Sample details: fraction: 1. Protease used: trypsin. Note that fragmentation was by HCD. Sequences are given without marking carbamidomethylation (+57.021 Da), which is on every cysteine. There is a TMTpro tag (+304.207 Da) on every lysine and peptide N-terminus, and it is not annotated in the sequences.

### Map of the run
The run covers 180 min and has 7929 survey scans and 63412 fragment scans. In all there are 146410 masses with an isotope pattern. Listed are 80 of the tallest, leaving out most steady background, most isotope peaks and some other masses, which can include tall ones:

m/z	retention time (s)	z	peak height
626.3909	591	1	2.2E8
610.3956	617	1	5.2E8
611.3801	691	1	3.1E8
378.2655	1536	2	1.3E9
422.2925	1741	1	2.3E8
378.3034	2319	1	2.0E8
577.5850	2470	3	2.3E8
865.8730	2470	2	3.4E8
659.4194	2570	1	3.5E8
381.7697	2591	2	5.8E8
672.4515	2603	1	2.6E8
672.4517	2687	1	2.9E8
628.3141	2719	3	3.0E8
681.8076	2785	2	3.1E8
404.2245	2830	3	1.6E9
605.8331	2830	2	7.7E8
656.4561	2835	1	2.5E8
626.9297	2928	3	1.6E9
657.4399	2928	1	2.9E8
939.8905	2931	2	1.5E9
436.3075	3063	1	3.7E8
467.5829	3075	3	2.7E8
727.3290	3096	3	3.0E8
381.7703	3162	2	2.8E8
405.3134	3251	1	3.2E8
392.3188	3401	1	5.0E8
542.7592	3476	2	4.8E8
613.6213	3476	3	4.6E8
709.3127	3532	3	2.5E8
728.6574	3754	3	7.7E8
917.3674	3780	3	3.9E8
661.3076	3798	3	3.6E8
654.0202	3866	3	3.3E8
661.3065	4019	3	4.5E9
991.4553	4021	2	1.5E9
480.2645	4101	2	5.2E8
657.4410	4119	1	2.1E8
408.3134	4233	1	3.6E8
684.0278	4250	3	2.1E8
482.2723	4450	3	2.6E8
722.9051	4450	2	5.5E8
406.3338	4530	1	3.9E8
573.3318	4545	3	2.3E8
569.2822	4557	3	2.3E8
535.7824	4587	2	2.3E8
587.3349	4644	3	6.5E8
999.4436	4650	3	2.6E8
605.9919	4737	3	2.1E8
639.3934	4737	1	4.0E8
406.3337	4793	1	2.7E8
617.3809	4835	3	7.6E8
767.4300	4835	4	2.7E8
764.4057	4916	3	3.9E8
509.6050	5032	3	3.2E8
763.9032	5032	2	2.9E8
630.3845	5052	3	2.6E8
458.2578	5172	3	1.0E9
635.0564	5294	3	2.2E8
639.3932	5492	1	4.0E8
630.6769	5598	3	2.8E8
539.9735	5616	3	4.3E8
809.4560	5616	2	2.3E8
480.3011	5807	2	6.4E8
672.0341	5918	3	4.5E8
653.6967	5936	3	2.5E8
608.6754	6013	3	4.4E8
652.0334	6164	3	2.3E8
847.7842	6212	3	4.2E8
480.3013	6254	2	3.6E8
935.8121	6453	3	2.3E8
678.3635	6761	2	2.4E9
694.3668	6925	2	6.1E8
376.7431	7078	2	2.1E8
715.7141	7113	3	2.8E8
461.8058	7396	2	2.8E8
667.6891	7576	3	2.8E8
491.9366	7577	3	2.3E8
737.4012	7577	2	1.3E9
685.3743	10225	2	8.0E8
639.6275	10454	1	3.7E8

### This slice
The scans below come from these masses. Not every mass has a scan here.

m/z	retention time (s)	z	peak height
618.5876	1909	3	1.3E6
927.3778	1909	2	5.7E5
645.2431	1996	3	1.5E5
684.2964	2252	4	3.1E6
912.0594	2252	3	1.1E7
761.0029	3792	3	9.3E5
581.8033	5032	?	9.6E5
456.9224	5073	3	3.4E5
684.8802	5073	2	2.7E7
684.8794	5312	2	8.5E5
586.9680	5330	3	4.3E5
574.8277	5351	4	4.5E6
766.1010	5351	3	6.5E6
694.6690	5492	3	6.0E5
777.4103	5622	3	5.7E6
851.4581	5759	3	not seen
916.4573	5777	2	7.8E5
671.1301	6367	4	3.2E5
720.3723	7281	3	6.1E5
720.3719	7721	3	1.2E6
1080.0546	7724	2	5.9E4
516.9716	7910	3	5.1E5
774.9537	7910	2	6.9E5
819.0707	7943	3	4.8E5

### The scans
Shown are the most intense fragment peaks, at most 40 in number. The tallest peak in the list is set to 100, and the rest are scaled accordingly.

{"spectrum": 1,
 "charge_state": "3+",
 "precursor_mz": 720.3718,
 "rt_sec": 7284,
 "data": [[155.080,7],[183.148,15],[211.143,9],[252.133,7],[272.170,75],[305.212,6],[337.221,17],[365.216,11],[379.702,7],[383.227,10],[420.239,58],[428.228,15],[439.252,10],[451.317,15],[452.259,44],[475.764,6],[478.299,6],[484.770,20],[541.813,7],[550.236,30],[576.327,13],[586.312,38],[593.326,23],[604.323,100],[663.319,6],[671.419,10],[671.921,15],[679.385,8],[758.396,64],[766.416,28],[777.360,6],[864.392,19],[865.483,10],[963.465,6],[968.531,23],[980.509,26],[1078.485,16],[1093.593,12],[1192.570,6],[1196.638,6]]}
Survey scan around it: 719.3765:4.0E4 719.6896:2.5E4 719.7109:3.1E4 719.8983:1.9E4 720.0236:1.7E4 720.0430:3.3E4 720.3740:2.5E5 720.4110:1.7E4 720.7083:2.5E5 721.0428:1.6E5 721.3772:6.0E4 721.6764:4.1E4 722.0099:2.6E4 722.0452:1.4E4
Plausible peptides:
- DPSPGPLIDVSNIPT[+79.9663]PR (almost certain, 99%)
Marked peaks:
- 155.080: internal-PG
- 183.148: internal-PL-CO
- 211.143: internal-PL
- 252.133: internal-PGP
- 272.170: y2
- 305.212: cleaved tag
- 365.216: internal-PGPL
- 420.239: b1
- 439.252: internal-PLID
- 452.259: y4-H3PO4
- 478.299: internal-PGPLI
- 550.236: y4
- 576.327: a3
- 586.312: b3-H2O
- 593.326: internal-PGPLID
- 604.323: b3
- 663.319: y5
- 679.385: y6-H3PO4
- 758.396: b5
- 766.416: y7-H3PO4
- 777.360: y6
- 864.392: y7
- 865.483: y8-H3PO4
- 963.465: y8
- 968.531: b7
- 980.509: y9-H3PO4
- 1078.485: y9
- 1093.593: y10-H3PO4
- 1196.638: b9

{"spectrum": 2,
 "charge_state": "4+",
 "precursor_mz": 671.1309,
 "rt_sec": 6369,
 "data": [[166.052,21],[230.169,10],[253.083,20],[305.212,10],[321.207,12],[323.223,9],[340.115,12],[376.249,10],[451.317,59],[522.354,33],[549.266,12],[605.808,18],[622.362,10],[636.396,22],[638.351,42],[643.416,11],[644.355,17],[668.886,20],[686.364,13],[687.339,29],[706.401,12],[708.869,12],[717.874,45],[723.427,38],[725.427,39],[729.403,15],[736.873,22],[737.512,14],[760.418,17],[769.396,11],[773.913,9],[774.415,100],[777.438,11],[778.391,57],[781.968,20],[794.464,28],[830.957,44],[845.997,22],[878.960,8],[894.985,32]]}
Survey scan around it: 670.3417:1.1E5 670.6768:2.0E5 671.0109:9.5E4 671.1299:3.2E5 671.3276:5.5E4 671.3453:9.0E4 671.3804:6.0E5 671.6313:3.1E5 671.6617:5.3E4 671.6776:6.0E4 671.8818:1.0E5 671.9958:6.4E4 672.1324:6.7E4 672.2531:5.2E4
Plausible peptides:
- KPSS[+79.9663]TTSGLIQVASNAK (less likely, 30%)
- KPS[+79.9663]STTSGLIQVASNAK (less likely, 25%)
- KPSSTTS[+79.9663]GLIQVASNAK (less likely, 15%)
- KPSST[+79.9663]TSGLIQVASNAK (less likely, 15%)
Marked peaks (first sequence):
- 305.212: cleaved tag
- 451.317: y1
- 522.354: y2
- 636.396: y3
- 668.886: b8-H3PO4++
- 706.401: y4-NH3
- 708.869: b8-H2O++
- 717.874: b8++
- 723.427: y4
- 725.427: b9-H3PO4++
- 737.512: b1
- 774.415: b9++
- 777.438: y5-NH3
- 781.968: b10-H3PO4++
- 794.464: y5
- 830.957: b10++
- 845.997: b11-H3PO4++
- 894.985: b11++

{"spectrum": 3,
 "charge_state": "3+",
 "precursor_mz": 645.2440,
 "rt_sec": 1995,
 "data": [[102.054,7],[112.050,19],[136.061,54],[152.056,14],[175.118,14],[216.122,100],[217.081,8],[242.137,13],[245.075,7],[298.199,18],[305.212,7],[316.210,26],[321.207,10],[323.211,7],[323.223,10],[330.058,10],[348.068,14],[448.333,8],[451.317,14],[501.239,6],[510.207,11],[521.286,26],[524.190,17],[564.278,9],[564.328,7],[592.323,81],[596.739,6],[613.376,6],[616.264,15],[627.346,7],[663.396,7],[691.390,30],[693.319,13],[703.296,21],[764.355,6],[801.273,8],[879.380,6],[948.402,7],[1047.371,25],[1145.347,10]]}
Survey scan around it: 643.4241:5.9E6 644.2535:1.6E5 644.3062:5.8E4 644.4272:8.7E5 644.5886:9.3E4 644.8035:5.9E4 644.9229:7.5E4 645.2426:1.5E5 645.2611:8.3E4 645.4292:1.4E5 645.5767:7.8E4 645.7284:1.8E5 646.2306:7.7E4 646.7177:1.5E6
Plausible peptides:
- SEAVDS[+79.9663]CSDS[+79.9663]QER (highly likely, 95%)
Marked peaks:
- 102.054: imm. E
- 175.118: y1
- 305.212: cleaved tag
- 501.239: y4-H3PO4
- 521.286: b2
- 564.328: a3
- 592.323: b3
- 616.264: y5-H3PO4
- 663.396: a4
- 691.390: b4
- 703.296: y6-H3PO4
- 801.273: y6
- 1145.347: y9-H3PO4

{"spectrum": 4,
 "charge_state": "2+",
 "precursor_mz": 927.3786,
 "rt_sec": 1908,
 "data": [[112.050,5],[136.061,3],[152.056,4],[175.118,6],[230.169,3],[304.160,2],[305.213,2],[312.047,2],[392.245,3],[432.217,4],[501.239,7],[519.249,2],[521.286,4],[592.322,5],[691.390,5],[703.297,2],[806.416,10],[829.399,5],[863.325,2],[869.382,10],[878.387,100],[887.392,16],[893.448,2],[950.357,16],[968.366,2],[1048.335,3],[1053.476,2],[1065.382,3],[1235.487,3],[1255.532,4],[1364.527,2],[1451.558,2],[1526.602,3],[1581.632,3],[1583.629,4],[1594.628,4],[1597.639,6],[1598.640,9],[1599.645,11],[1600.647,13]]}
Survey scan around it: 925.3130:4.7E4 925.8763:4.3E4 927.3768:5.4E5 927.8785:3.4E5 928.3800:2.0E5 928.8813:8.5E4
Compared with scan 3, this peptide measures about 79.97 Da lighter. The peaks in common include scan 3's b2, b3, b4 and y1.
Plausible peptides:
- SEAVDSCSDS[+79.9663]QER (highly likely, 85%)
- SEAVDSCS[+79.9663]DSQER (less likely, 10%)
Marked peaks (first sequence):
- 175.118: y1
- 304.160: y2
- 305.213: cleaved tag
- 392.245: b1
- 432.217: y3
- 501.239: y4-H3PO4
- 521.286: b2
- 592.322: b3
- 691.390: b4
- 703.297: y6-H3PO4
- 806.416: b5
- 863.325: y7-H3PO4
- 878.387: precursor-H3PO4++
- 893.448: b6
- 950.357: y8-H3PO4
- 1048.335: y8
- 1053.476: b7
- 1065.382: y9-H3PO4
- 1235.487: y11-H3PO4
- 1255.532: b9
- 1364.527: y12-H3PO4

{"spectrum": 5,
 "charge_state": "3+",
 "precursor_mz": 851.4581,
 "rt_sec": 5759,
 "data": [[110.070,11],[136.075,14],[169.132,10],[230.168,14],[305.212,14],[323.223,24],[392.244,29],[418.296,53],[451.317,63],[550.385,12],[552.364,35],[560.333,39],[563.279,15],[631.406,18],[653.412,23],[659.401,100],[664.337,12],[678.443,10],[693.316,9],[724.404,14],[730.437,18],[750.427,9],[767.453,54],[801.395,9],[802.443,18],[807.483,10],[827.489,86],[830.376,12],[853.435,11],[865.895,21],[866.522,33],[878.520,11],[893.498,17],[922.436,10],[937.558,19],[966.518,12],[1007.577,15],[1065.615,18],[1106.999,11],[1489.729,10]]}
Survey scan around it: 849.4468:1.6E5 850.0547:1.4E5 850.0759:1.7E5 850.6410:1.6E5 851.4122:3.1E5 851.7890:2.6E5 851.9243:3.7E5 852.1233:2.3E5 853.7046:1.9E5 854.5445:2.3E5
Plausible peptides:
- SPAVPAPT[+79.9663]PEGVQAVNTTK (almost certain, 99%)
Marked peaks:
- 305.212: cleaved tag
- 392.244: b1
- 451.317: y1
- 552.364: y2
- 560.333: b3
- 631.406: a4
- 653.412: y3
- 659.401: b4
- 724.404: y11++
- 750.427: y4-NH3
- 767.453: y4
- 827.489: b6
- 866.522: y5
- 937.558: y6
- 1007.577: b8-H3PO4
- 1065.615: y7

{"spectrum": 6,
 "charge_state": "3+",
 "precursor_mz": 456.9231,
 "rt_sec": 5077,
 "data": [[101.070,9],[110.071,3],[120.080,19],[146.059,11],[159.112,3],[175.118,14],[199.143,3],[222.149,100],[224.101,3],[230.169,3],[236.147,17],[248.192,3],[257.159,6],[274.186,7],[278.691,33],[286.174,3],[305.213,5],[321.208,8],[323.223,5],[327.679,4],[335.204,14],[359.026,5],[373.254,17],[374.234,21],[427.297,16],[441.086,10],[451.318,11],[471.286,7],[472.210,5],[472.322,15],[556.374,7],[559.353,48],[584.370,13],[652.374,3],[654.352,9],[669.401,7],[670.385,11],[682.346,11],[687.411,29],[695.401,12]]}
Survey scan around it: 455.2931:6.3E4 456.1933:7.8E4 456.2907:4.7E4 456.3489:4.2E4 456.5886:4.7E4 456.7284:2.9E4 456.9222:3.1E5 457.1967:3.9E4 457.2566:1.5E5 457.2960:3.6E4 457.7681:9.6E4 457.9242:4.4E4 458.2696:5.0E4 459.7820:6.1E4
Plausible peptides:
- S[+79.9663]PLQSVVVR (almost certain, 99%)
Marked peaks:
- 101.070: imm. Q
- 175.118: y1
- 257.159: y2-NH3
- 274.186: y2
- 286.174: internal-SVV
- 305.213: cleaved tag
- 335.204: y6-H2O++
- 373.254: y3
- 471.286: b2-H3PO4
- 472.210: b1
- 472.322: y4
- 559.353: y5
- 584.370: b3-H3PO4
- 654.352: a3
- 669.401: y6-H2O
- 670.385: y6-NH3
- 682.346: b3
- 687.411: y6

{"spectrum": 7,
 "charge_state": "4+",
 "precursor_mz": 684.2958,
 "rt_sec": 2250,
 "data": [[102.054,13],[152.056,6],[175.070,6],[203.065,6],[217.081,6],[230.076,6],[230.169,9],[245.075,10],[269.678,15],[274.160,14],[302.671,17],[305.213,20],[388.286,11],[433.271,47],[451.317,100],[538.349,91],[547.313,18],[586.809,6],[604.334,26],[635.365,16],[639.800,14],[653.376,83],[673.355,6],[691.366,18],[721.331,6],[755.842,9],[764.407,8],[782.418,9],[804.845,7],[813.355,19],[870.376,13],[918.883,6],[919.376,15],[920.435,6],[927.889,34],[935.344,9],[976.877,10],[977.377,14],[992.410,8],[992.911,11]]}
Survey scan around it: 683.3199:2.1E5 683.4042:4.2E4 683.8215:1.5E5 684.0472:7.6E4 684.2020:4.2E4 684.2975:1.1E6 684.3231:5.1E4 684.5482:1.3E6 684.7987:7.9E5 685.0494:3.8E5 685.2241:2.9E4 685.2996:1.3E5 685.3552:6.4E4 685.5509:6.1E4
Plausible peptides:
- QNGSNDSDRYS[+79.9663]DNDEDSK (highly likely, 95%)
Marked peaks:
- 102.054: imm. E
- 175.070: internal-DS-CO
- 203.065: internal-DS
- 217.081: internal-DE-CO
- 230.076: internal-ND
- 245.075: internal-DE
- 269.678: y2++
- 305.213: cleaved tag
- 433.271: b1
- 451.317: y1
- 538.349: y2
- 547.313: b2
- 604.334: b3
- 635.365: y3-H2O
- 639.800: b9++
- 653.376: y3
- 673.355: b4-H2O
- 691.366: b4
- 721.331: b10++
- 755.842: b11-H3PO4++
- 764.407: y4-H2O
- 782.418: y4
- 813.355: b12-H3PO4++
- 870.376: b13-H3PO4++
- 920.435: b6
- 927.889: b14-H3PO4++
- 976.877: b14++
- 977.377: b14++ M+1
- 992.410: b15-H3PO4++
- 992.911: b15-H3PO4++ M+1

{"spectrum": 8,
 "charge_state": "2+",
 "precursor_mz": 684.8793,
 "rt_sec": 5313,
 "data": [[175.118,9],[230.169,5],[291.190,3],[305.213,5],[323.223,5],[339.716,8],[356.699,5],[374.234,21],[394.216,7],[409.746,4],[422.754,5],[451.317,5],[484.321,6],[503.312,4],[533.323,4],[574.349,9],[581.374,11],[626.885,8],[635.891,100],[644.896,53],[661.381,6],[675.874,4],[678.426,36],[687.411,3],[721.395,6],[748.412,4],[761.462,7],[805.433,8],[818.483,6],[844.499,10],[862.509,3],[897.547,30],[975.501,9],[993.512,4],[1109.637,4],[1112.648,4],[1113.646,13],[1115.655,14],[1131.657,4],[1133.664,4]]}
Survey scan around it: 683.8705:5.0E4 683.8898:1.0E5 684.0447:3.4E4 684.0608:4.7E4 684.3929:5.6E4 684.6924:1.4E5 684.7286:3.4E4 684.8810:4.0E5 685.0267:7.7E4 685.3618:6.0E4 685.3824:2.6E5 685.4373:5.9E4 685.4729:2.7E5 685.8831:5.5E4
Plausible peptides:
- S[+79.9663]PLQSVVVR (about even, 40%)
Marked peaks:
- 175.118: y1
- 305.213: cleaved tag
- 635.891: precursor-H3PO4++
- 675.874: precursor-H2O++
- 687.411: y6
- 897.547: y8

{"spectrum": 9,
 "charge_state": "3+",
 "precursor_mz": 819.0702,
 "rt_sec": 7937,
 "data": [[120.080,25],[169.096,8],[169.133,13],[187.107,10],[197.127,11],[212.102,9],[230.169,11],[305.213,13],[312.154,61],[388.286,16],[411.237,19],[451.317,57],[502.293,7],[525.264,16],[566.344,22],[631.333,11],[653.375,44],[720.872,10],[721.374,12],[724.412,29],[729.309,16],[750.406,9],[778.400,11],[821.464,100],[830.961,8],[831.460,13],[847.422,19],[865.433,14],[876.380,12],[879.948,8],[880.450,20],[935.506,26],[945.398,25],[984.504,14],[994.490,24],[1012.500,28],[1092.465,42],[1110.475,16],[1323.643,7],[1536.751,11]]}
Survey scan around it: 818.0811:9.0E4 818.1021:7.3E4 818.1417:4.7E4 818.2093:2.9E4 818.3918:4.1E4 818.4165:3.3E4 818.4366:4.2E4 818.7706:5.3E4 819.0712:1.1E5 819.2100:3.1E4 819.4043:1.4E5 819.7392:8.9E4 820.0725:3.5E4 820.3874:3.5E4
Plausible peptides:
- S[+79.9663]QEFSFPVDVNPASDK (highly likely, 95%)
Marked peaks:
- 120.080: imm. F
- 169.096: internal-PA
- 169.133: internal-PV-CO
- 197.127: internal-PV
- 212.102: internal-NP
- 305.213: cleaved tag
- 312.154: internal-PVD
- 411.237: y5++
- 451.317: y1
- 502.293: b2-H3PO4
- 525.264: internal-PVDVN
- 566.344: y2
- 631.333: b3-H3PO4
- 653.375: y3
- 724.412: y4
- 729.309: b3
- 778.400: b4-H3PO4
- 821.464: y5
- 865.433: b5-H3PO4
- 876.380: b4
- 935.506: y6
- 945.398: b5-H2O
- 1012.500: b6-H3PO4
- 1092.465: b6-H2O
- 1110.475: b6
- 1323.643: b9-H3PO4
- 1536.751: b11-H3PO4

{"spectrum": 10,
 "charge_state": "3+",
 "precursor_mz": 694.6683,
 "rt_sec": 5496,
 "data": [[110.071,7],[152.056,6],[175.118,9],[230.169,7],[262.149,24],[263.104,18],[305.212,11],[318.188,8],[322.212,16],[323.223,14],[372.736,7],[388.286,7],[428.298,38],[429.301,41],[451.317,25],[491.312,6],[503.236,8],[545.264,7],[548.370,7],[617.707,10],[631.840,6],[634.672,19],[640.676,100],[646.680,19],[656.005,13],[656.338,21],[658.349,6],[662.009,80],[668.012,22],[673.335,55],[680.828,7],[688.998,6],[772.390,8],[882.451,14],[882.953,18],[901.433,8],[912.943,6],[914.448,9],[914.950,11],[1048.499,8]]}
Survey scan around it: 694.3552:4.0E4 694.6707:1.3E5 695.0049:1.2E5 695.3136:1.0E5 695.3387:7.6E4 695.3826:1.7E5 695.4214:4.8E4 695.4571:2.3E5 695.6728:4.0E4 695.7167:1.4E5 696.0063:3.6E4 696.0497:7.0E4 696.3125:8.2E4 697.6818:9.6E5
Plausible peptides:
- RLS[+79.9663]TQFENLM[+15.9949]AESR (about even, 40%)
Marked peaks:
- 175.118: y1
- 262.149: y2
- 305.212: cleaved tag
- 322.212: b3-H3PO4++
- 372.736: b4-H3PO4++
- 545.264: y5-CH4SO
- 631.840: b8-H3PO4++
- 658.349: y6-CH4SO
- 662.009: precursor-H3PO4+++
- 673.335: precursor-CH4SO+++
- 680.828: b8++
- 688.998: precursor-NH3+++
- 772.390: y7-CH4SO
- 901.433: y8-CH4SO
- 1048.499: y9-CH4SO

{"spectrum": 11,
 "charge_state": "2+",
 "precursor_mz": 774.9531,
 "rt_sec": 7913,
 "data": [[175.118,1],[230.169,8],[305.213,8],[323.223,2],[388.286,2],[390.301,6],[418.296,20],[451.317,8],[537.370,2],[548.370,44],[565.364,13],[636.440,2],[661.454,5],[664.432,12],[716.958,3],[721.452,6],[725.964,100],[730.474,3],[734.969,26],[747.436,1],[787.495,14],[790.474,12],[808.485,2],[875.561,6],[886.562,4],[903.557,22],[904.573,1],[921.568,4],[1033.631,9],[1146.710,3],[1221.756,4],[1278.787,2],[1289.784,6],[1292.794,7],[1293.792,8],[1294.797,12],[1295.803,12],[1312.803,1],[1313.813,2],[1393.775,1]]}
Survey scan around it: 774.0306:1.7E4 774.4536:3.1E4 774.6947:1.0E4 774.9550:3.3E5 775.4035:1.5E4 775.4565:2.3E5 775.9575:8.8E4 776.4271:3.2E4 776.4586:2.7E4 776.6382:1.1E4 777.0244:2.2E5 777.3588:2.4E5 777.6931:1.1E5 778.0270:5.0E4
Plausible peptides:
- LFVGS[+79.9663]IPK (almost certain, 99%)
Marked peaks:
- 305.213: cleaved tag
- 390.301: a1
- 418.296: b1
- 451.317: y1
- 537.370: a2
- 548.370: y2
- 565.364: b2
- 636.440: a3
- 661.454: y3
- 664.432: b3
- 721.452: b4
- 725.964: precursor-H3PO4++
- 730.474: y4-H3PO4
- 787.495: y5-H3PO4
- 790.474: b5-H3PO4
- 886.562: y6-H3PO4
- 903.557: b6-H3PO4
- 1033.631: y7-H3PO4

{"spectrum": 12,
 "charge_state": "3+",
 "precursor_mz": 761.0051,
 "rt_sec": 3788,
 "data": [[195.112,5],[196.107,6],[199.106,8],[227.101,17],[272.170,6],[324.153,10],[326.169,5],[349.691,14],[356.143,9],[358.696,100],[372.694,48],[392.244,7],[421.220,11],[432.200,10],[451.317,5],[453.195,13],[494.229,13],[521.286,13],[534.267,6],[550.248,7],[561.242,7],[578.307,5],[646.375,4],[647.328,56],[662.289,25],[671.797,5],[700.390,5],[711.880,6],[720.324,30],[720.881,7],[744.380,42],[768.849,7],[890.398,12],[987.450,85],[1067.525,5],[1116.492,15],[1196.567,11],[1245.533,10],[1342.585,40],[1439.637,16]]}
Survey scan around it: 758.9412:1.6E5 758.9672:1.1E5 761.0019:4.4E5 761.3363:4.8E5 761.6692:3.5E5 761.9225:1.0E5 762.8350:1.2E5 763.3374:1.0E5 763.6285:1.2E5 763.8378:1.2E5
Plausible peptides:
- SEGS[+79.9663]PPPEEPEVTECPR (almost certain, 99%)
Marked peaks:
- 195.112: internal-PP
- 199.106: internal-PE-CO
- 227.101: internal-PE
- 272.170: y2
- 324.153: internal-PPE
- 326.169: internal-PEV
- 356.143: internal-PEE
- 392.244: b1
- 432.200: y3
- 453.195: internal-PPEE
- 494.229: y8++
- 521.286: b2
- 550.248: internal-PPPEE
- 561.242: y4
- 578.307: b3
- 647.328: b4-H3PO4
- 662.289: y5
- 671.797: y11++
- 720.324: y12++
- 744.380: b5-H3PO4
- 768.849: y13++
- 890.398: y7
- 987.450: y8
- 1067.525: b8-H3PO4
- 1116.492: y9
- 1196.567: b9-H3PO4
- 1245.533: y10
- 1342.585: y11
- 1439.637: y12

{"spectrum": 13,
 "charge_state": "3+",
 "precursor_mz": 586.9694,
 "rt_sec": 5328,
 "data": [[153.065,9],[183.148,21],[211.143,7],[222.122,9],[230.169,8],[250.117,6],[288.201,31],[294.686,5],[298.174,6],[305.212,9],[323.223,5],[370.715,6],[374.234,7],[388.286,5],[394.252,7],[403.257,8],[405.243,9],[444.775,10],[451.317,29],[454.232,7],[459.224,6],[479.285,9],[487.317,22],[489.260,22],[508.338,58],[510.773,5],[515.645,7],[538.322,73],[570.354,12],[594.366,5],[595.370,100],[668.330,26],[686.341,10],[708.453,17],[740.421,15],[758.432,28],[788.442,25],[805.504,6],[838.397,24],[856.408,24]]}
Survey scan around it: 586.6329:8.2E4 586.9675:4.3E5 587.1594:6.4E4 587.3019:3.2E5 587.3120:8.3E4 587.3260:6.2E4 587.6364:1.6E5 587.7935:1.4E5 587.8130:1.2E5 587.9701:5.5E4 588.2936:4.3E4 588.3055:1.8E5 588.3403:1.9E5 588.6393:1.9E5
Plausible peptides:
- S[+79.9663]ITST[+79.9663]PLSGK (more likely than not, 80%)
- S[+79.9663]ITS[+79.9663]TPLSGK (less likely, 15%)
Marked peaks (first sequence):
- 183.148: internal-PL-CO
- 211.143: internal-PL
- 298.174: internal-PLS
- 305.212: cleaved tag
- 394.252: y5-H2O++
- 403.257: y5++
- 444.775: y6-H3PO4++
- 451.317: y1
- 487.317: b2-H3PO4
- 508.338: y2
- 595.370: y3
- 668.330: b3-H2O
- 686.341: b3
- 708.453: y4
- 805.504: y5
- 856.408: b5-H3PO4

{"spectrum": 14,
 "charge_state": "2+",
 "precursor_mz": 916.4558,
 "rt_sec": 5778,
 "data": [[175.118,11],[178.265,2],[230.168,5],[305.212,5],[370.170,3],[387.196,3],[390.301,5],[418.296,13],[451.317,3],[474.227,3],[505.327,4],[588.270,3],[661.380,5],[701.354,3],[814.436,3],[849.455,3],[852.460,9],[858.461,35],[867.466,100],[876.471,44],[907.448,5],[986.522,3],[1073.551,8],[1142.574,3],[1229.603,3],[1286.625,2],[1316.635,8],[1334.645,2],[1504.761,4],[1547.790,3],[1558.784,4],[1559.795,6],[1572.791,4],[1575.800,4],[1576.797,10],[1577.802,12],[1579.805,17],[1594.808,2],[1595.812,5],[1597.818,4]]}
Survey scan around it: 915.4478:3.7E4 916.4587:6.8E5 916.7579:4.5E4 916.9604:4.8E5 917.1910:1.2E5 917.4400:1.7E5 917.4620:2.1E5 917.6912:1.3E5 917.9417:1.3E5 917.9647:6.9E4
Plausible peptides:
- LSSS[+79.9663]SATLLNSPDR (more likely than not, 80%)
- LSS[+79.9663]SSATLLNSPDR (less likely, 15%)
Marked peaks (first sequence):
- 175.118: y1
- 305.212: cleaved tag
- 370.170: y3-NH3
- 387.196: y3
- 390.301: a1
- 418.296: b1
- 474.227: y4
- 505.327: b2
- 588.270: y5
- 661.380: b4-H3PO4
- 701.354: y6
- 814.436: y7
- 867.466: precursor-H3PO4++
- 907.448: precursor-H2O++
- 986.522: y9
- 1073.551: y10
- 1142.574: y11-H3PO4
- 1229.603: y12-H3PO4
- 1316.635: y13-H3PO4

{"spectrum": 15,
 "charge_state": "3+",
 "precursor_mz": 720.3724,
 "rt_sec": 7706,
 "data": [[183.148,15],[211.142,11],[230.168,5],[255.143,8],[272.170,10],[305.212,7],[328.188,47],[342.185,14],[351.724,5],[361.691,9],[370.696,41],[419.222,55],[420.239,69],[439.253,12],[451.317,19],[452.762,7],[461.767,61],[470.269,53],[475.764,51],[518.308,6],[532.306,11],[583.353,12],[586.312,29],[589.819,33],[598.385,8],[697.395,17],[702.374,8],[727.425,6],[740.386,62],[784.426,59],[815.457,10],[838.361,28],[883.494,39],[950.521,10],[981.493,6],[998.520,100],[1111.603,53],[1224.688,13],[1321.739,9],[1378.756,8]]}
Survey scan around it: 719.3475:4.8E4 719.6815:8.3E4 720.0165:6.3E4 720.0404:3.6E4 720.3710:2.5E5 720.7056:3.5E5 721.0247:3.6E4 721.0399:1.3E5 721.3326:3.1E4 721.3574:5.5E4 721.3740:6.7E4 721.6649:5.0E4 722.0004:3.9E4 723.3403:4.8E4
Plausible peptides:
- DPS[+79.9663]PGPLIDVSNIPTPR (almost certain, 98%)
Marked peaks:
- 183.148: internal-PL-CO
- 211.142: internal-PL
- 255.143: y2-NH3
- 272.170: y2
- 305.212: cleaved tag
- 420.239: b1
- 439.253: internal-PLID
- 470.269: y4
- 583.353: y5
- 586.312: b3-H3PO4
- 697.395: y6
- 740.386: b5-H3PO4
- 784.426: y7
- 838.361: b5
- 883.494: y8
- 950.521: b7-H3PO4
- 981.493: y9-NH3
- 998.520: y9
- 1111.603: y10
- 1224.688: y11
- 1321.739: y12
- 1378.756: y13

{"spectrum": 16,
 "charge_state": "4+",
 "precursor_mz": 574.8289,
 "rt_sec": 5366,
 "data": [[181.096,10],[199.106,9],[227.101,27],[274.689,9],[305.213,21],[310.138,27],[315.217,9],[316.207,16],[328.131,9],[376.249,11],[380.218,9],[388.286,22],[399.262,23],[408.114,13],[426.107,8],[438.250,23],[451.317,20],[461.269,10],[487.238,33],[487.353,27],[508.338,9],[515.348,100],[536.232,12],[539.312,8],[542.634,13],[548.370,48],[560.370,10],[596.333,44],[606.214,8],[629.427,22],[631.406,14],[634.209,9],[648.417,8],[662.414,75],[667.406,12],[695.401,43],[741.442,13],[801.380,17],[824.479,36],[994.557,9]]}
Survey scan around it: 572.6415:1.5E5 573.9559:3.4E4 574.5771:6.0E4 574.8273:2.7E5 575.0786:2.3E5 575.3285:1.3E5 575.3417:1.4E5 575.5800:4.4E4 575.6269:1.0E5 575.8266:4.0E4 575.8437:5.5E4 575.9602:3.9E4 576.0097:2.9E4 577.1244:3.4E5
Plausible peptides:
- AYGVPVKPM[+15.9949]T[+79.9663]PK (almost certain, 99%)
Marked peaks:
- 274.689: y2++
- 305.213: cleaved tag
- 316.207: y3-H3PO4++
- 376.249: b1
- 426.107: internal-PM[+15.9949]T[+79.9663]
- 438.250: y5-H3PO4++
- 451.317: y1
- 487.238: y5++
- 539.312: b2
- 548.370: y2
- 596.333: b3
- 629.427: internal-PVK
- 631.406: y3-H3PO4
- 662.414: b7++
- 667.406: a4
- 695.401: b4

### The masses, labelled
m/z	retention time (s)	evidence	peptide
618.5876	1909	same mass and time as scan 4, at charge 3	SEAVDSCSDS[+79.9663]QER (site uncertain)
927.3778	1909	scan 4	SEAVDSCSDS[+79.9663]QER (site uncertain)
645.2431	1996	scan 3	SEAVDS[+79.9663]CSDS[+79.9663]QER
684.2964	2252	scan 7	QNGSNDSDRYS[+79.9663]DNDEDSK
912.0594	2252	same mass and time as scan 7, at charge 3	QNGSNDSDRYS[+79.9663]DNDEDSK
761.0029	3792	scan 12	SEGS[+79.9663]PPPEEPEVTECPR
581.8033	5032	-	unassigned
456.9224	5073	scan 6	S[+79.9663]PLQSVVVR
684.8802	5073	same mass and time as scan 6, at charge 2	S[+79.9663]PLQSVVVR
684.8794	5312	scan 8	S[+79.9663]PLQSVVVR (only a guess)
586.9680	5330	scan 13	S[+79.9663]ITST[+79.9663]PLSGK (site uncertain)
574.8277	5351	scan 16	AYGVPVKPM[+15.9949]T[+79.9663]PK
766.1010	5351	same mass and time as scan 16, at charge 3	AYGVPVKPM[+15.9949]T[+79.9663]PK
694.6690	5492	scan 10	RLS[+79.9663]TQFENLM[+15.9949]AESR (only a guess)
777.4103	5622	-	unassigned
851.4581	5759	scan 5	SPAVPAPT[+79.9663]PEGVQAVNTTK
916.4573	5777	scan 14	LSSS[+79.9663]SATLLNSPDR (site uncertain)
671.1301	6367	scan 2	KPSS[+79.9663]TTSGLIQVASNAK (site uncertain)
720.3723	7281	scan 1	DPSPGPLIDVSNIPT[+79.9663]PR
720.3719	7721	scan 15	DPS[+79.9663]PGPLIDVSNIPTPR
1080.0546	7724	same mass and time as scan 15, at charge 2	DPS[+79.9663]PGPLIDVSNIPTPR
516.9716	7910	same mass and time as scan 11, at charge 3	LFVGS[+79.9663]IPK
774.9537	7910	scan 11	LFVGS[+79.9663]IPK
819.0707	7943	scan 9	S[+79.9663]QEFSFPVDVNPASDK